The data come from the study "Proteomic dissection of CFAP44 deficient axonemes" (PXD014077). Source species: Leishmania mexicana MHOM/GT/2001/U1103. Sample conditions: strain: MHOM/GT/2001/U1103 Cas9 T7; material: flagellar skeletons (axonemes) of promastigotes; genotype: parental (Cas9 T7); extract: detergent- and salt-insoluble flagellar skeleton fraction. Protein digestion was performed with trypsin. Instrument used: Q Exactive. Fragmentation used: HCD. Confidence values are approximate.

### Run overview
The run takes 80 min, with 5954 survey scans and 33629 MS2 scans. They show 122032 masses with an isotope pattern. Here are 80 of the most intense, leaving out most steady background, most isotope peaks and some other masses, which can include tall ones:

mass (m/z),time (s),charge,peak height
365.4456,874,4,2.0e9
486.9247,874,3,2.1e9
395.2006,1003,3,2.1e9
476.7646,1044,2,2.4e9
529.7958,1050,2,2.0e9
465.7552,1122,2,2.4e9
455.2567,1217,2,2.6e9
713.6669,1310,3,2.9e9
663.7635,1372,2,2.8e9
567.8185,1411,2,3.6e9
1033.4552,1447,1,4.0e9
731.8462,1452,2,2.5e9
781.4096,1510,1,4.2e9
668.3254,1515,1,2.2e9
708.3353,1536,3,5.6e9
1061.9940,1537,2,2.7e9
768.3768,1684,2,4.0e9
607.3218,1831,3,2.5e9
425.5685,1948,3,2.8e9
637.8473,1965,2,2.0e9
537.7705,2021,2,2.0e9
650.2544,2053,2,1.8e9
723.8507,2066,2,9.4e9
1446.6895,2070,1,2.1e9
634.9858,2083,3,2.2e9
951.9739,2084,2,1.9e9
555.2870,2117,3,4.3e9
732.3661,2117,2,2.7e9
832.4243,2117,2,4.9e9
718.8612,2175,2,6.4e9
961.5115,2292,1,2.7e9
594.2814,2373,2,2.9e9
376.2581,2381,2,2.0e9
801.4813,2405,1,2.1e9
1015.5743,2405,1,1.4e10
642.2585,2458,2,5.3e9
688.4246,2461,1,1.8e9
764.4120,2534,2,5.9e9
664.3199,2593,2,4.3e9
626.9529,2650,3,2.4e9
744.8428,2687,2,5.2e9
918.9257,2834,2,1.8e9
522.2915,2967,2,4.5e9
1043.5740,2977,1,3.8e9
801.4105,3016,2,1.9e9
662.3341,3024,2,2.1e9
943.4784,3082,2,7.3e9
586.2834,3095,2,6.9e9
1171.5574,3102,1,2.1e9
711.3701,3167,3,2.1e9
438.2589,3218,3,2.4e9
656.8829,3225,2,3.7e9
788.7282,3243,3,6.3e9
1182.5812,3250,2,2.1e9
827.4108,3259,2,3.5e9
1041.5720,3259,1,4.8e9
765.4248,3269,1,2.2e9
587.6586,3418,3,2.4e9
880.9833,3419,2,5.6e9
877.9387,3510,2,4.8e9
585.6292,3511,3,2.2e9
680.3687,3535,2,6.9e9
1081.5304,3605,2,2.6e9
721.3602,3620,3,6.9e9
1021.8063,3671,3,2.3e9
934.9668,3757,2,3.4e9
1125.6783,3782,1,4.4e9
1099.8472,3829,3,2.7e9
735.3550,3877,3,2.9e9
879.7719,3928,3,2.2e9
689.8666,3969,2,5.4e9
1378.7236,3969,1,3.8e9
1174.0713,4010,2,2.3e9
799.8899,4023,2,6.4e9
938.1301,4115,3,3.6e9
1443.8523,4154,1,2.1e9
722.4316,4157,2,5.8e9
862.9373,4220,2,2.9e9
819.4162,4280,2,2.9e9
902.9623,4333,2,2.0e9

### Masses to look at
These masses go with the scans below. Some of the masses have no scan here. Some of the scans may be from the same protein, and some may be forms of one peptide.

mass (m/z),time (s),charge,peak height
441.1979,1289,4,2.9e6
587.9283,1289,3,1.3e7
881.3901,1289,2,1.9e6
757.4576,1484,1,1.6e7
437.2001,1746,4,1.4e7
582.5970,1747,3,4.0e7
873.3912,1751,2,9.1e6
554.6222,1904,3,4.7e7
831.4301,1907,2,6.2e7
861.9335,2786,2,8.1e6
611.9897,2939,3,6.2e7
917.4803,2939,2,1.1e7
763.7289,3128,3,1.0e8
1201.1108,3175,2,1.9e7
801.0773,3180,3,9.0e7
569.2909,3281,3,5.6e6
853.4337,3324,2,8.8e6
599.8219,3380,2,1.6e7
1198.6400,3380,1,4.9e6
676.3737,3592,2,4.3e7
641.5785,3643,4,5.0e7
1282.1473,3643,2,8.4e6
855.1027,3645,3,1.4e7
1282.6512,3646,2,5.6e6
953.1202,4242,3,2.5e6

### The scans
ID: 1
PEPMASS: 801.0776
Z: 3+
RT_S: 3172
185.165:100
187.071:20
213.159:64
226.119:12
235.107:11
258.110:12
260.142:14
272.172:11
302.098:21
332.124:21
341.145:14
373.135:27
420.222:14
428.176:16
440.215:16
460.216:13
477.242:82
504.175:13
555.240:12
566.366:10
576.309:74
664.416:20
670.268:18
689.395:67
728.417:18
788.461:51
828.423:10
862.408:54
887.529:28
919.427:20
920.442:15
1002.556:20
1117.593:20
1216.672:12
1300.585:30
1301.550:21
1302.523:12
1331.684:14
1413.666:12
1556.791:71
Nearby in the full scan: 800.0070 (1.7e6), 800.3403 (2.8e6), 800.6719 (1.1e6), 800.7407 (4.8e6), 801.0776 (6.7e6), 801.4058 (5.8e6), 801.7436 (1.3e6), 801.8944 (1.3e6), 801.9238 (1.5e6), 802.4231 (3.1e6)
Candidate peptides:
#1 VLADADMKPQDVDDVVLVGGSTR at M+1 (0.99)
Source protein: Heat shock 70 kDa protein (LMXM_26_1240, E9AYA3)
Explained peaks:
a2: 185.165
internal-AD: 187.071
b2: 213.159
internal-PQ: 226.119
internal-ADA: 258.110
internal-MK: 260.142
internal-DAD: 302.098
internal-PQD: 341.145
internal-ADAD: 373.135
y4: 420.222
internal-PQDV: 440.215
y5-17: 460.216
y5: 477.242
internal-PQDVD: 555.240
y6: 576.309
internal-PQDVDD: 670.268
y7: 689.395
y8: 788.461
y9: 887.529
y10: 1002.556
y11: 1117.593
y13: 1331.684
y15: 1556.791

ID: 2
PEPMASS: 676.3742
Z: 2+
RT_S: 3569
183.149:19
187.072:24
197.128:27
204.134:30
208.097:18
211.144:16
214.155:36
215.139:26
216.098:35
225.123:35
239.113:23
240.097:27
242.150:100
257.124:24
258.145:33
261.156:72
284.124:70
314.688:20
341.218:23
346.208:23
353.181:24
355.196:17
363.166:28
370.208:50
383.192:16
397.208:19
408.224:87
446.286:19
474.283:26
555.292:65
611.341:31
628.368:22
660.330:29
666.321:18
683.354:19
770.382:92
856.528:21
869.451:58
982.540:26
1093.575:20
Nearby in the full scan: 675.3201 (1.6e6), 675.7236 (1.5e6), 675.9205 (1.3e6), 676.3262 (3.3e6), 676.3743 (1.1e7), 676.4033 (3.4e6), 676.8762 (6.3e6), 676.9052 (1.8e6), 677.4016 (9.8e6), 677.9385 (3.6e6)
Candidate peptides:
#1 IQQIVSQFFGGK (0.99)
Source protein: Heat shock 70 kDa protein (LMXM_26_1240, E9AYA3)
Explained peaks:
y2: 204.134
a2: 214.155
internal-SQ: 216.098
b2-17: 225.123
b2: 242.150
internal-QQ: 257.124
y3: 261.156
internal-QIV: 341.218
b3-17: 353.181
internal-SQF: 363.166
b3: 370.208
y4: 408.224
y5: 555.292
y6-17: 666.321
y6: 683.354
y7: 770.382
y8: 869.451
y9: 982.540
y10-17: 1093.575

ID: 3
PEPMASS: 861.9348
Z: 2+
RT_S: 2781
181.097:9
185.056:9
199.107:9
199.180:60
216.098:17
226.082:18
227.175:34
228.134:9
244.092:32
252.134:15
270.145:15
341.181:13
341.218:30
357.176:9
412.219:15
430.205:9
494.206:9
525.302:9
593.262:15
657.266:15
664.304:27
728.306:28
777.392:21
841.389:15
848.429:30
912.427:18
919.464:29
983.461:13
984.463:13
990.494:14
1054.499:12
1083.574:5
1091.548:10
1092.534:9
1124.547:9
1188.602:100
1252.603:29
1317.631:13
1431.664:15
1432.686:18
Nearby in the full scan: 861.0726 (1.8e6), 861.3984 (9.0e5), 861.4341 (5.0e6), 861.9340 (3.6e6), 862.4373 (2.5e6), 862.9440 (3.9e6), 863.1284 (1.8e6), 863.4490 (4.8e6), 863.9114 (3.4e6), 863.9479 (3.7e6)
Candidate peptides:
#1 IINEPTAAAIAYGM[+15.9949]DR at M+1 (0.99)
Source protein: Heat shock 70 kDa protein (LMXM_26_1240, E9AYA3)
Explained peaks:
a2: 199.180
b2: 227.175
internal-PTA-18: 252.134
internal-PTA: 270.145
internal-PTAA: 341.181
b3: 341.218
internal-INE: 357.176
internal-PTAAA: 412.219
y4-64: 430.205
y4: 494.206
internal-PTAAAI: 525.302
y5: 657.266
y6-64: 664.304
y6: 728.306
y7-64: 777.392
y7: 841.389
y8-64: 848.429
y8: 912.427
y9-64: 919.464
y9: 983.461
y9+i: 984.463
y10-64: 990.494
y10: 1054.499
y11-64: 1091.548
y12-64: 1188.602
y12: 1252.603

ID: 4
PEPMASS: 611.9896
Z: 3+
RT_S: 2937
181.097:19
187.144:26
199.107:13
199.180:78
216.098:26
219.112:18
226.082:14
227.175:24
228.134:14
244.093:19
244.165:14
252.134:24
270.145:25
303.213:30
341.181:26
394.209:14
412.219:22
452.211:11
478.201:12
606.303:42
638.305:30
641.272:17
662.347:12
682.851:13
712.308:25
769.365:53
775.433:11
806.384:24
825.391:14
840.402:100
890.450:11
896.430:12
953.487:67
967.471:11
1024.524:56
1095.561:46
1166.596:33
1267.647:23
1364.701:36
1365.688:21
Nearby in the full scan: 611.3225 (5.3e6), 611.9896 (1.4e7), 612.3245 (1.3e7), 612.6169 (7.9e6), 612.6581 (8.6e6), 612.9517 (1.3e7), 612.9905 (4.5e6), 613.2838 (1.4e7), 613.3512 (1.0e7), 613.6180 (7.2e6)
Candidate peptides:
#1 IINEPTAAAIAYGMDRK (0.99)
Source protein: Heat shock 70 kDa protein (LMXM_26_1240, E9AYA3)
Explained peaks:
internal-PT-18: 181.097
internal-PT: 199.107
a2: 199.180
internal-NE-28: 216.098
internal-NE-18: 226.082
b2: 227.175
internal-IN: 228.134
internal-NE: 244.093
internal-PTA-18: 252.134
internal-PTA: 270.145
y2: 303.213
internal-PTAA: 341.181
internal-PTAAA: 412.219
y5: 606.303
y13^2: 682.851
y6: 769.365
y7: 840.402
y8: 953.487
y9: 1024.524
y10: 1095.561
y11: 1166.596
y12: 1267.647
y13: 1364.701

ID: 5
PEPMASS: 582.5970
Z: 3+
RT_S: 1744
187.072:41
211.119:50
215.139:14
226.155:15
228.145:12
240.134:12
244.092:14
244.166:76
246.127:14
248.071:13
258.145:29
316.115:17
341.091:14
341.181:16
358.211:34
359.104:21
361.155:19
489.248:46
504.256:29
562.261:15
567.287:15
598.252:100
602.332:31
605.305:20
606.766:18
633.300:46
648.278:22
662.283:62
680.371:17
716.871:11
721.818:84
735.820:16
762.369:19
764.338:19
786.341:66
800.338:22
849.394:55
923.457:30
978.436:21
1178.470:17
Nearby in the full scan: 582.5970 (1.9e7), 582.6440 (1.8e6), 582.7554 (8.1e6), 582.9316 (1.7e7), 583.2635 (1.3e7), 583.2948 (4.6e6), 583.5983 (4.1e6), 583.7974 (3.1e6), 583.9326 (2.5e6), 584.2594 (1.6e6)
Candidate peptides:
#1 ARFEEMC[+57.0215]RDQFEK (0.99)
Source protein: Heat shock 70 kDa protein (LMXM_26_1240, E9AYA3)
Explained peaks:
b2-17: 211.119
b2: 228.145
y2-18: 258.145
b4: 504.256
internal-RFEE: 562.261
b9^2: 598.252
a5: 605.305
b5: 633.300
b10^2: 662.283
b11^2: 735.820
b6: 764.338
b12^2: 800.338
b9-17: 1178.470
Likely interfering peptide: DAESC[+57.0215]IMNPK (2+, m/z 582.76): b2 187.072, y2 244.166, b3 316.115, y3 358.211, y4 489.248, y5 602.332, y6 762.369, y7 849.394, y8 978.436

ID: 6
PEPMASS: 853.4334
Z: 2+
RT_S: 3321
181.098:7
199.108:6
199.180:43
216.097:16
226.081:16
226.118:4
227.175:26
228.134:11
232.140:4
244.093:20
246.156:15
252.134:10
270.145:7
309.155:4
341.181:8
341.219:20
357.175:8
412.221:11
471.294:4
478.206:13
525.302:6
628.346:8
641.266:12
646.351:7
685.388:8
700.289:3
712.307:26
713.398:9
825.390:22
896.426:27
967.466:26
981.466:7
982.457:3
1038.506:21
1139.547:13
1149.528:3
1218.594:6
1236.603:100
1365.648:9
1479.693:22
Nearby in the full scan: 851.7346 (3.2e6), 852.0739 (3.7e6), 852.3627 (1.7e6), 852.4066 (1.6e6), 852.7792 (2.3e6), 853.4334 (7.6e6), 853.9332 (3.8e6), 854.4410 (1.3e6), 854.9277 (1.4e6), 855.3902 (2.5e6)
Against scan 4, the neutral mass is about 128.09 Da lighter. Recurring here: that scan's b2. Shifted by that mass: scan 4's y5 to 478.206 (y4 here), y6 to 641.266 (y5 here), y7 to 712.307 (y6 here), y8 to 825.390 (y7 here), y9 to 896.426 (y8 here).
Candidate peptides:
#1 IINEPTAAAIAYGMDR (0.99)
Source protein: Heat shock 70 kDa protein (LMXM_26_1240, E9AYA3)
Explained peaks:
internal-PT-18: 181.098
internal-PT: 199.108
a2: 199.180
internal-NE-28: 216.097
internal-NE-18: 226.081
b2: 227.175
internal-IN: 228.134
internal-NE: 244.093
internal-PTA-18: 252.134
internal-PTA: 270.145
internal-PTAA: 341.181
b3: 341.219
internal-INE: 357.175
internal-PTAAA: 412.221
y4: 478.206
internal-PTAAAI: 525.302
y5: 641.266
y6: 712.307
y7: 825.390
y8: 896.426
y9: 967.466
y10: 1038.506
y11: 1139.547
y12-18: 1218.594
y12: 1236.603
y13: 1365.648
y14: 1479.693

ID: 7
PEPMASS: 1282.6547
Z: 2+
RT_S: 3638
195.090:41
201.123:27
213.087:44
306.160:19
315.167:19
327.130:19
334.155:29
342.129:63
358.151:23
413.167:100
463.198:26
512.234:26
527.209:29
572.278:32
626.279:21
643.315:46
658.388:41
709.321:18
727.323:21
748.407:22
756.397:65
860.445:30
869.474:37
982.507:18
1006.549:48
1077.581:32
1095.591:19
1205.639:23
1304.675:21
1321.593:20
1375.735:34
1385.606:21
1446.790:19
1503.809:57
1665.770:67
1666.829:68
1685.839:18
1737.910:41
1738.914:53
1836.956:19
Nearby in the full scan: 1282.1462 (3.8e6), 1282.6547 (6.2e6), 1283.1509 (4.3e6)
Candidate peptides:
#1 SINPDEAVAYGAAVQAHILAGGHSSK at M+1 (0.99)
Source protein: Heat shock 70 kDa protein (LMXM_26_1240, E9AYA3)
Explained peaks:
internal-GH: 195.090
b2: 201.123
internal-PD: 213.087
b3: 315.167
internal-NPD: 327.130
internal-PDE: 342.129
internal-PDEA: 413.167
internal-PDEAV: 512.234
y6: 572.278
y7-17: 626.279
y7: 643.315
b7-18: 709.321
b7: 727.323
y8: 756.397
y18-18^2: 860.445
y9: 869.474
y10: 1006.549
y11: 1077.581
y12: 1205.639
y14: 1375.735
y15: 1446.790
y16: 1503.809
y18: 1737.910
y18+i: 1738.914
y19: 1836.956

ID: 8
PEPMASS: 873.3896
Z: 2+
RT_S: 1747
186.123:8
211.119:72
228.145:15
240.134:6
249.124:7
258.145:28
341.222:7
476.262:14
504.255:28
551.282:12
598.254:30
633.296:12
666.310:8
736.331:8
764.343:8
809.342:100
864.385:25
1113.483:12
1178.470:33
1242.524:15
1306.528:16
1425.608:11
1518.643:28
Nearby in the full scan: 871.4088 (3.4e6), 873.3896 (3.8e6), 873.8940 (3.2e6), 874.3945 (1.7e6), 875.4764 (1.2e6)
Same neutral mass as scan 5, in a different charge state and at about the same time. Shared peaks include that scan's b2, b4, b5, b6 and b9^2.
Candidate peptides:
#1 ARFEEMC[+57.0215]RDQFEK (0.99)
Source protein: Heat shock 70 kDa protein (LMXM_26_1240, E9AYA3)
Explained peaks:
b2-17: 211.119
b2: 228.145
y2-18: 258.145
a4: 476.262
b4: 504.255
y4: 551.282
b9^2: 598.254
b5: 633.296
y5: 666.310
b6: 764.343
p-18^2: 864.385
y8: 1113.483
b9-17: 1178.470
y9: 1242.524
b10-17: 1306.528
y11: 1518.643

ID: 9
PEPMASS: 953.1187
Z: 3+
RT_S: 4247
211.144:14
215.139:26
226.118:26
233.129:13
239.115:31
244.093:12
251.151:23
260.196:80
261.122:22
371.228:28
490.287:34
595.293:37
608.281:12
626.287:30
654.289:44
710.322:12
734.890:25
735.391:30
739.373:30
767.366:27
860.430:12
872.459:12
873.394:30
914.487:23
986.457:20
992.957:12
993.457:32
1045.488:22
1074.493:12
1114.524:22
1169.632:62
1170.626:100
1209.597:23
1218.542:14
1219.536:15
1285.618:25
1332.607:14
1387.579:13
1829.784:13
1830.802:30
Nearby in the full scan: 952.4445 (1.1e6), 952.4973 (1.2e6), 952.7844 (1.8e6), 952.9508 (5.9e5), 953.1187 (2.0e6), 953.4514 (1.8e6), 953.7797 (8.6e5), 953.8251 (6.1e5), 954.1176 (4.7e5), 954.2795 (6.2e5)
Candidate peptides:
#1 ATAGDTHLGGEDFDN[+0.9840]RLVDYFATELK at M+1 (0.35)
#2 ATAGDTHLGGEDFDNRLVDYFATELK at M+2 (0.25)
Either deamidation, or the instrument picked a heavier isotope.
Source protein: Heat shock 70 kDa protein (LMXM_26_1240, E9AYA3), if the peptide is right
Explained peaks (top candidate):
b3-18: 226.118
internal-AGD: 244.093
y2: 260.196
y3-18: 371.228
y4: 490.287
a7: 626.287
b7: 654.289
y12^2: 735.391
a8: 739.373
b8: 767.366
b19^2: 993.457
y18^2: 1045.488
b14: 1387.579

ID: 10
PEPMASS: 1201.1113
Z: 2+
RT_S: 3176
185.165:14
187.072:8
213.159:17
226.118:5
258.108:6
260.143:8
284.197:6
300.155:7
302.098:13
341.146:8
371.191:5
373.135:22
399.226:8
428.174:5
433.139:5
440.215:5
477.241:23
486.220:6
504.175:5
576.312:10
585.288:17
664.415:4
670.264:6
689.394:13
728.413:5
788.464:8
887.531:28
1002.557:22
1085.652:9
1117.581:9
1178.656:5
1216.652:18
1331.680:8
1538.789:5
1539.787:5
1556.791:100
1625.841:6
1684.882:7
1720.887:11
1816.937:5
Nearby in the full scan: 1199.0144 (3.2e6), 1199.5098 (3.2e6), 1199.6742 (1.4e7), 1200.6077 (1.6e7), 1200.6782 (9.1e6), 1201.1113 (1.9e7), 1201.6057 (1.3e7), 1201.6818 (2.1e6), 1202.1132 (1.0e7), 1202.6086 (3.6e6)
Candidate peptides:
#1 VLADADMKPQDVDDVVLVGGSTR at M+1 (0.99)
Source protein: Heat shock 70 kDa protein (LMXM_26_1240, E9AYA3)
Explained peaks:
a2: 185.165
internal-AD: 187.072
b2: 213.159
internal-PQ: 226.118
internal-ADA: 258.108
internal-MK: 260.143
b3: 284.197
internal-LAD: 300.155
internal-DAD: 302.098
internal-PQD: 341.146
internal-LADA: 371.191
internal-ADAD: 373.135
b4: 399.226
internal-DADM: 433.139
internal-PQDV: 440.215
y5: 477.241
y6: 576.312
b6: 585.288
internal-PQDVDD: 670.264
y7: 689.394
y8: 788.464
y9: 887.531
y10: 1002.557
y11: 1117.581
y12: 1216.652
y13: 1331.680
y15-18: 1538.789
y15-18+i: 1539.787
y15: 1556.791
y16: 1684.882

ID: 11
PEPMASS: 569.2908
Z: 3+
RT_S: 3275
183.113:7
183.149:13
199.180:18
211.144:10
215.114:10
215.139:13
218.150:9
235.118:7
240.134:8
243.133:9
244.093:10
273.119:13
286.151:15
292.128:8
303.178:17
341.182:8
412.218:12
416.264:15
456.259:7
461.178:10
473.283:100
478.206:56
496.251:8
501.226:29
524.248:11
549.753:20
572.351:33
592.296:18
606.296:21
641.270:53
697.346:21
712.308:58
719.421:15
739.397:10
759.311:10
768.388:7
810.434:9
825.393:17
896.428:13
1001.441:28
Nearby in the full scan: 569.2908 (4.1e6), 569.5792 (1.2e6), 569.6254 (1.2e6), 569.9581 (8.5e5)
Same neutral mass as scan 6, in a different charge state. Shared peaks include that scan's y4, y5, y6, y7 and y8.
Candidate peptides:
#1 IINEPTAAAIAYGMDR (0.90)
Source protein: Heat shock 70 kDa protein (LMXM_26_1240, E9AYA3)
Explained peaks:
a2: 199.180
y2-17: 273.119
internal-AYG: 292.128
internal-PTAA: 341.182
internal-PTAAA: 412.218
y4-17: 461.178
y4: 478.206
y5: 641.270
y6: 712.308
b7: 739.397
b8: 810.434
y7: 825.393
y8: 896.428

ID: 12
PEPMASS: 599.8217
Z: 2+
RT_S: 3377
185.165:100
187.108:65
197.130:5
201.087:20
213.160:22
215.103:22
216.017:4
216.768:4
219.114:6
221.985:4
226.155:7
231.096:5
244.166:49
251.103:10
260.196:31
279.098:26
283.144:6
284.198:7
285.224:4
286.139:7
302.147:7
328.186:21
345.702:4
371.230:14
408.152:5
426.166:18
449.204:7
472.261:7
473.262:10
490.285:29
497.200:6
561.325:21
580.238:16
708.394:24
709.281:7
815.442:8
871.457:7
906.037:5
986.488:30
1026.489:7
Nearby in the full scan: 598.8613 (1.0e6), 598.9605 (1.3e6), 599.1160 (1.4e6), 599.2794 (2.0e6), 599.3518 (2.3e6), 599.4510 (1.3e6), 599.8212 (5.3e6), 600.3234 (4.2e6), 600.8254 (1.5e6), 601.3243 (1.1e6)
Candidate peptides:
#1 LVDYFATELK (0.99)
Source protein: Heat shock 70 kDa protein (LMXM_26_1240, E9AYA3)
Explained peaks:
a2: 185.165
internal-VD-28: 187.108
b2: 213.160
internal-VD: 215.103
internal-FA: 219.114
internal-TE: 231.096
internal-DY-28: 251.103
y2: 260.196
internal-DY: 279.098
b3: 328.186
y3-18: 371.230
internal-DYF: 426.166
internal-FATE: 449.204
y4-17: 473.262
y4: 490.285
internal-DYFA: 497.200
y5: 561.325
y6: 708.394
y7: 871.457
y8: 986.488

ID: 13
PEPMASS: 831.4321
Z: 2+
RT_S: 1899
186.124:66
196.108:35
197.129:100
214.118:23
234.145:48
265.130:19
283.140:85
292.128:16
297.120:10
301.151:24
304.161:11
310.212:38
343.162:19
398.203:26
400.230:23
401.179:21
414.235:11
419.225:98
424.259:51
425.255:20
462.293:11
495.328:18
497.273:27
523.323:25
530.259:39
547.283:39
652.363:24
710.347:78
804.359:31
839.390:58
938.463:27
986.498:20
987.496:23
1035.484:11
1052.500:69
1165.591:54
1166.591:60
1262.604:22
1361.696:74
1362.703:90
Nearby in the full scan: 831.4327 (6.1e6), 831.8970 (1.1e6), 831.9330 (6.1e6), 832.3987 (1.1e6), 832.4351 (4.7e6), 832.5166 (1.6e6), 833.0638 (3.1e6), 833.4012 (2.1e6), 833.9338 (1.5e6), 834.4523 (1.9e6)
Candidate peptides:
#1 DGKPVINVEYQGQSK (0.99)
Source protein: Heat shock 70 kDa protein (LMXM_26_1240, E9AYA3)
Explained peaks:
internal-GK: 186.124
internal-PV: 197.129
internal-NV: 214.118
y2: 234.145
b3-18: 283.140
internal-YQ: 292.128
b3: 301.151
internal-PVI: 310.212
internal-NVE: 343.162
b4: 398.203
internal-QGQS: 401.179
y4: 419.225
internal-PVIN: 424.259
b5: 497.273
internal-PVINV: 523.323
y5-17: 530.259
y5: 547.283
internal-PVINVE: 652.363
y6: 710.347
y7: 839.390
y8: 938.463
y9-17: 1035.484
y9: 1052.500
y10: 1165.591
y10+i: 1166.591
y12: 1361.696
y12+i: 1362.703

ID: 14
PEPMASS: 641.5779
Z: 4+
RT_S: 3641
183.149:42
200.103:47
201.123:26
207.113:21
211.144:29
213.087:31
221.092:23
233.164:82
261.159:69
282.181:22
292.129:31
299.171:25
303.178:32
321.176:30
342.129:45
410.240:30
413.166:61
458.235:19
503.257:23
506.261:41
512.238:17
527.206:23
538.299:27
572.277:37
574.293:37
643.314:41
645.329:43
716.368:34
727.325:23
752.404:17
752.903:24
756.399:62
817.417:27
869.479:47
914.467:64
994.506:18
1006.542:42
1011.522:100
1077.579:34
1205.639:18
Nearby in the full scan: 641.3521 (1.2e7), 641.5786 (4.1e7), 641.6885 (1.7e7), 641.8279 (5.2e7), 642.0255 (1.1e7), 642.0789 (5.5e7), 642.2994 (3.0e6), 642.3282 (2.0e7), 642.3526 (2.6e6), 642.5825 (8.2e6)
Candidate peptides:
#1 SINPDEAVAYGAAVQAHILAGGHSSK (0.90)
Source protein: Heat shock 70 kDa protein (LMXM_26_1240, E9AYA3)
Explained peaks:
internal-GAA: 200.103
b2: 201.123
internal-AYG: 292.129
internal-AVQ: 299.171
y3: 321.176
internal-PDE: 342.129
internal-PDEA: 413.166
y4: 458.235
internal-PDEAV: 512.238
y6: 572.277
y7: 643.314
b7: 727.325
y16^2: 752.404
y16^2+i: 752.903
y8: 756.399
y9: 869.479
y10: 1006.542
y11: 1077.579
y12: 1205.639

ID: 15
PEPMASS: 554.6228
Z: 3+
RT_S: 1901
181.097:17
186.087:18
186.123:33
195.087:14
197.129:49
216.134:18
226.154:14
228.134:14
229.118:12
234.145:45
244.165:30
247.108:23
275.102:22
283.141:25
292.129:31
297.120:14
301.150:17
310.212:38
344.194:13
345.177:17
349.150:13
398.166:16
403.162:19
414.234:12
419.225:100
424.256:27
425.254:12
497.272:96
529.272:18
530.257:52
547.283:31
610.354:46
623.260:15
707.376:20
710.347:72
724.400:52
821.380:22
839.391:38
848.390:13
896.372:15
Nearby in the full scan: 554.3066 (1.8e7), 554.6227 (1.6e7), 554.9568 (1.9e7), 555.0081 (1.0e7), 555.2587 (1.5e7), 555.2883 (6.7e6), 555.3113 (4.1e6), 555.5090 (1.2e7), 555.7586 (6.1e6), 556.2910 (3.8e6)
The same neutral mass as scan 13, in a different charge state and at about the same time. Shared peaks include that scan's b3, b5, y2, y4, y5, y6 and y7.
Candidate peptides:
#1 DGKPVINVEYQGQSK (0.99)
Source protein: Heat shock 70 kDa protein (LMXM_26_1240, E9AYA3)
Explained peaks:
internal-QG: 186.087
internal-GK: 186.123
internal-PV: 197.129
y2-18: 216.134
internal-KP: 226.154
internal-IN: 228.134
internal-VE: 229.118
y2: 234.145
b3-18: 283.141
internal-YQ: 292.129
b3: 301.150
internal-PVI: 310.212
y3-18: 344.194
y3-17: 345.177
internal-YQG: 349.150
y4: 419.225
internal-PVIN: 424.256
b5: 497.272
y5-18: 529.272
y5-17: 530.257
y5: 547.283
b6: 610.354
b7-17: 707.376
y6: 710.347
b7: 724.400
y7-18: 821.380
y7: 839.391

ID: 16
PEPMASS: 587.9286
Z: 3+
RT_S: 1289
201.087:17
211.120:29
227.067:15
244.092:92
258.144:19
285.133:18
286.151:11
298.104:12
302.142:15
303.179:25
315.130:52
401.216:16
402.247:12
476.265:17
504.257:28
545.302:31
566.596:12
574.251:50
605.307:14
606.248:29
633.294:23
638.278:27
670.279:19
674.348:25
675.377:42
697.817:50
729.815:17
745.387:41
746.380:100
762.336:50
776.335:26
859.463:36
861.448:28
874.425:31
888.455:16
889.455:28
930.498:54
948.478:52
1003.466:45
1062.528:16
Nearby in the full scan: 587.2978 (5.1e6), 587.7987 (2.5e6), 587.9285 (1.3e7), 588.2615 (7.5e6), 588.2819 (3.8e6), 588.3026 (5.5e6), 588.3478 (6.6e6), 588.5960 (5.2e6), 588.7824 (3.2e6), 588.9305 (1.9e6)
Compared with scan 5, this peptide measures about 15.99 Da heavier. Shared peaks include that scan's b4 and b5. Moved by the same mass, divided by the ion's charge: scan 5's b9^2 to 606.248, b10^2 to 670.279.
Candidate peptides:
#1 ARFEEM[+15.9949]C[+57.0215]RDQFEK (0.90)
Source protein: Heat shock 70 kDa protein (LMXM_26_1240, E9AYA3)
Explained peaks:
b2-17: 211.120
y2-18: 258.144
a4: 476.265
b4: 504.257
p-64^3: 566.596
a5: 605.307
b9^2: 606.248
b5: 633.294
b10^2: 670.279
b6-18: 762.336

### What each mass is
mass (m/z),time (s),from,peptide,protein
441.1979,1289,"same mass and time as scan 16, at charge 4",ARFEEM[+15.9949]C[+57.0215]RDQFEK,Heat shock 70 kDa protein (E9AYA3)
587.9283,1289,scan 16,ARFEEM[+15.9949]C[+57.0215]RDQFEK,Heat shock 70 kDa protein (E9AYA3)
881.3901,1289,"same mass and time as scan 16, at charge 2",ARFEEM[+15.9949]C[+57.0215]RDQFEK,Heat shock 70 kDa protein (E9AYA3)
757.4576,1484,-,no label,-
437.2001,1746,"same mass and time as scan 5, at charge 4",ARFEEMC[+57.0215]RDQFEK,Heat shock 70 kDa protein (E9AYA3)
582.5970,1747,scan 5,ARFEEMC[+57.0215]RDQFEK,Heat shock 70 kDa protein (E9AYA3)
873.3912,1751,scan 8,ARFEEMC[+57.0215]RDQFEK,Heat shock 70 kDa protein (E9AYA3)
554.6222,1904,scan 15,DGKPVINVEYQGQSK,Heat shock 70 kDa protein (E9AYA3)
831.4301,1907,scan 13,DGKPVINVEYQGQSK,Heat shock 70 kDa protein (E9AYA3)
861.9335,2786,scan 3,IINEPTAAAIAYGM[+15.9949]DR at M+1,Heat shock 70 kDa protein (E9AYA3)
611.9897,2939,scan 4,IINEPTAAAIAYGMDRK,Heat shock 70 kDa protein (E9AYA3)
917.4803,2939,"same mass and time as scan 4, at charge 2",IINEPTAAAIAYGMDRK,Heat shock 70 kDa protein (E9AYA3)
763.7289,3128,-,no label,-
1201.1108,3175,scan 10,VLADADMKPQDVDDVVLVGGSTR at M+1,Heat shock 70 kDa protein (E9AYA3)
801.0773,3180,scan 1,VLADADMKPQDVDDVVLVGGSTR at M+1,Heat shock 70 kDa protein (E9AYA3)
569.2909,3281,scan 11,IINEPTAAAIAYGMDR,Heat shock 70 kDa protein (E9AYA3)
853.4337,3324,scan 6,IINEPTAAAIAYGMDR,Heat shock 70 kDa protein (E9AYA3)
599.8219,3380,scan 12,LVDYFATELK,Heat shock 70 kDa protein (E9AYA3)
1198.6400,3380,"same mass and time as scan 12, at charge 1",LVDYFATELK,Heat shock 70 kDa protein (E9AYA3)
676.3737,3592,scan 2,IQQIVSQFFGGK,Heat shock 70 kDa protein (E9AYA3)
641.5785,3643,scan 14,SINPDEAVAYGAAVQAHILAGGHSSK,Heat shock 70 kDa protein (E9AYA3)
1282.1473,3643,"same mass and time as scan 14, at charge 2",SINPDEAVAYGAAVQAHILAGGHSSK,Heat shock 70 kDa protein (E9AYA3)
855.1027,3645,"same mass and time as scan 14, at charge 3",SINPDEAVAYGAAVQAHILAGGHSSK,Heat shock 70 kDa protein (E9AYA3)
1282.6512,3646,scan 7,SINPDEAVAYGAAVQAHILAGGHSSK at M+1,Heat shock 70 kDa protein (E9AYA3)
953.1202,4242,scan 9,ATAGDTHLGGEDFDN[+0.9840]RLVDYFATELK at M+1 (only a guess),"Heat shock 70 kDa protein (E9AYA3), if the peptide is right"

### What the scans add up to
- Scans 1, 2, 3, 4, 5, 6, 7, 8, 10, 11, 12, 13, 14, 15 and 16: 8 peptides of Heat shock 70 kDa protein (LMXM_26_1240, E9AYA3). These scans cover residues 98-112, 172-188, 238-247, 301-313, 321-343, 347-358 and 363-388 of its 641 residues. Scan 9 may belong here too.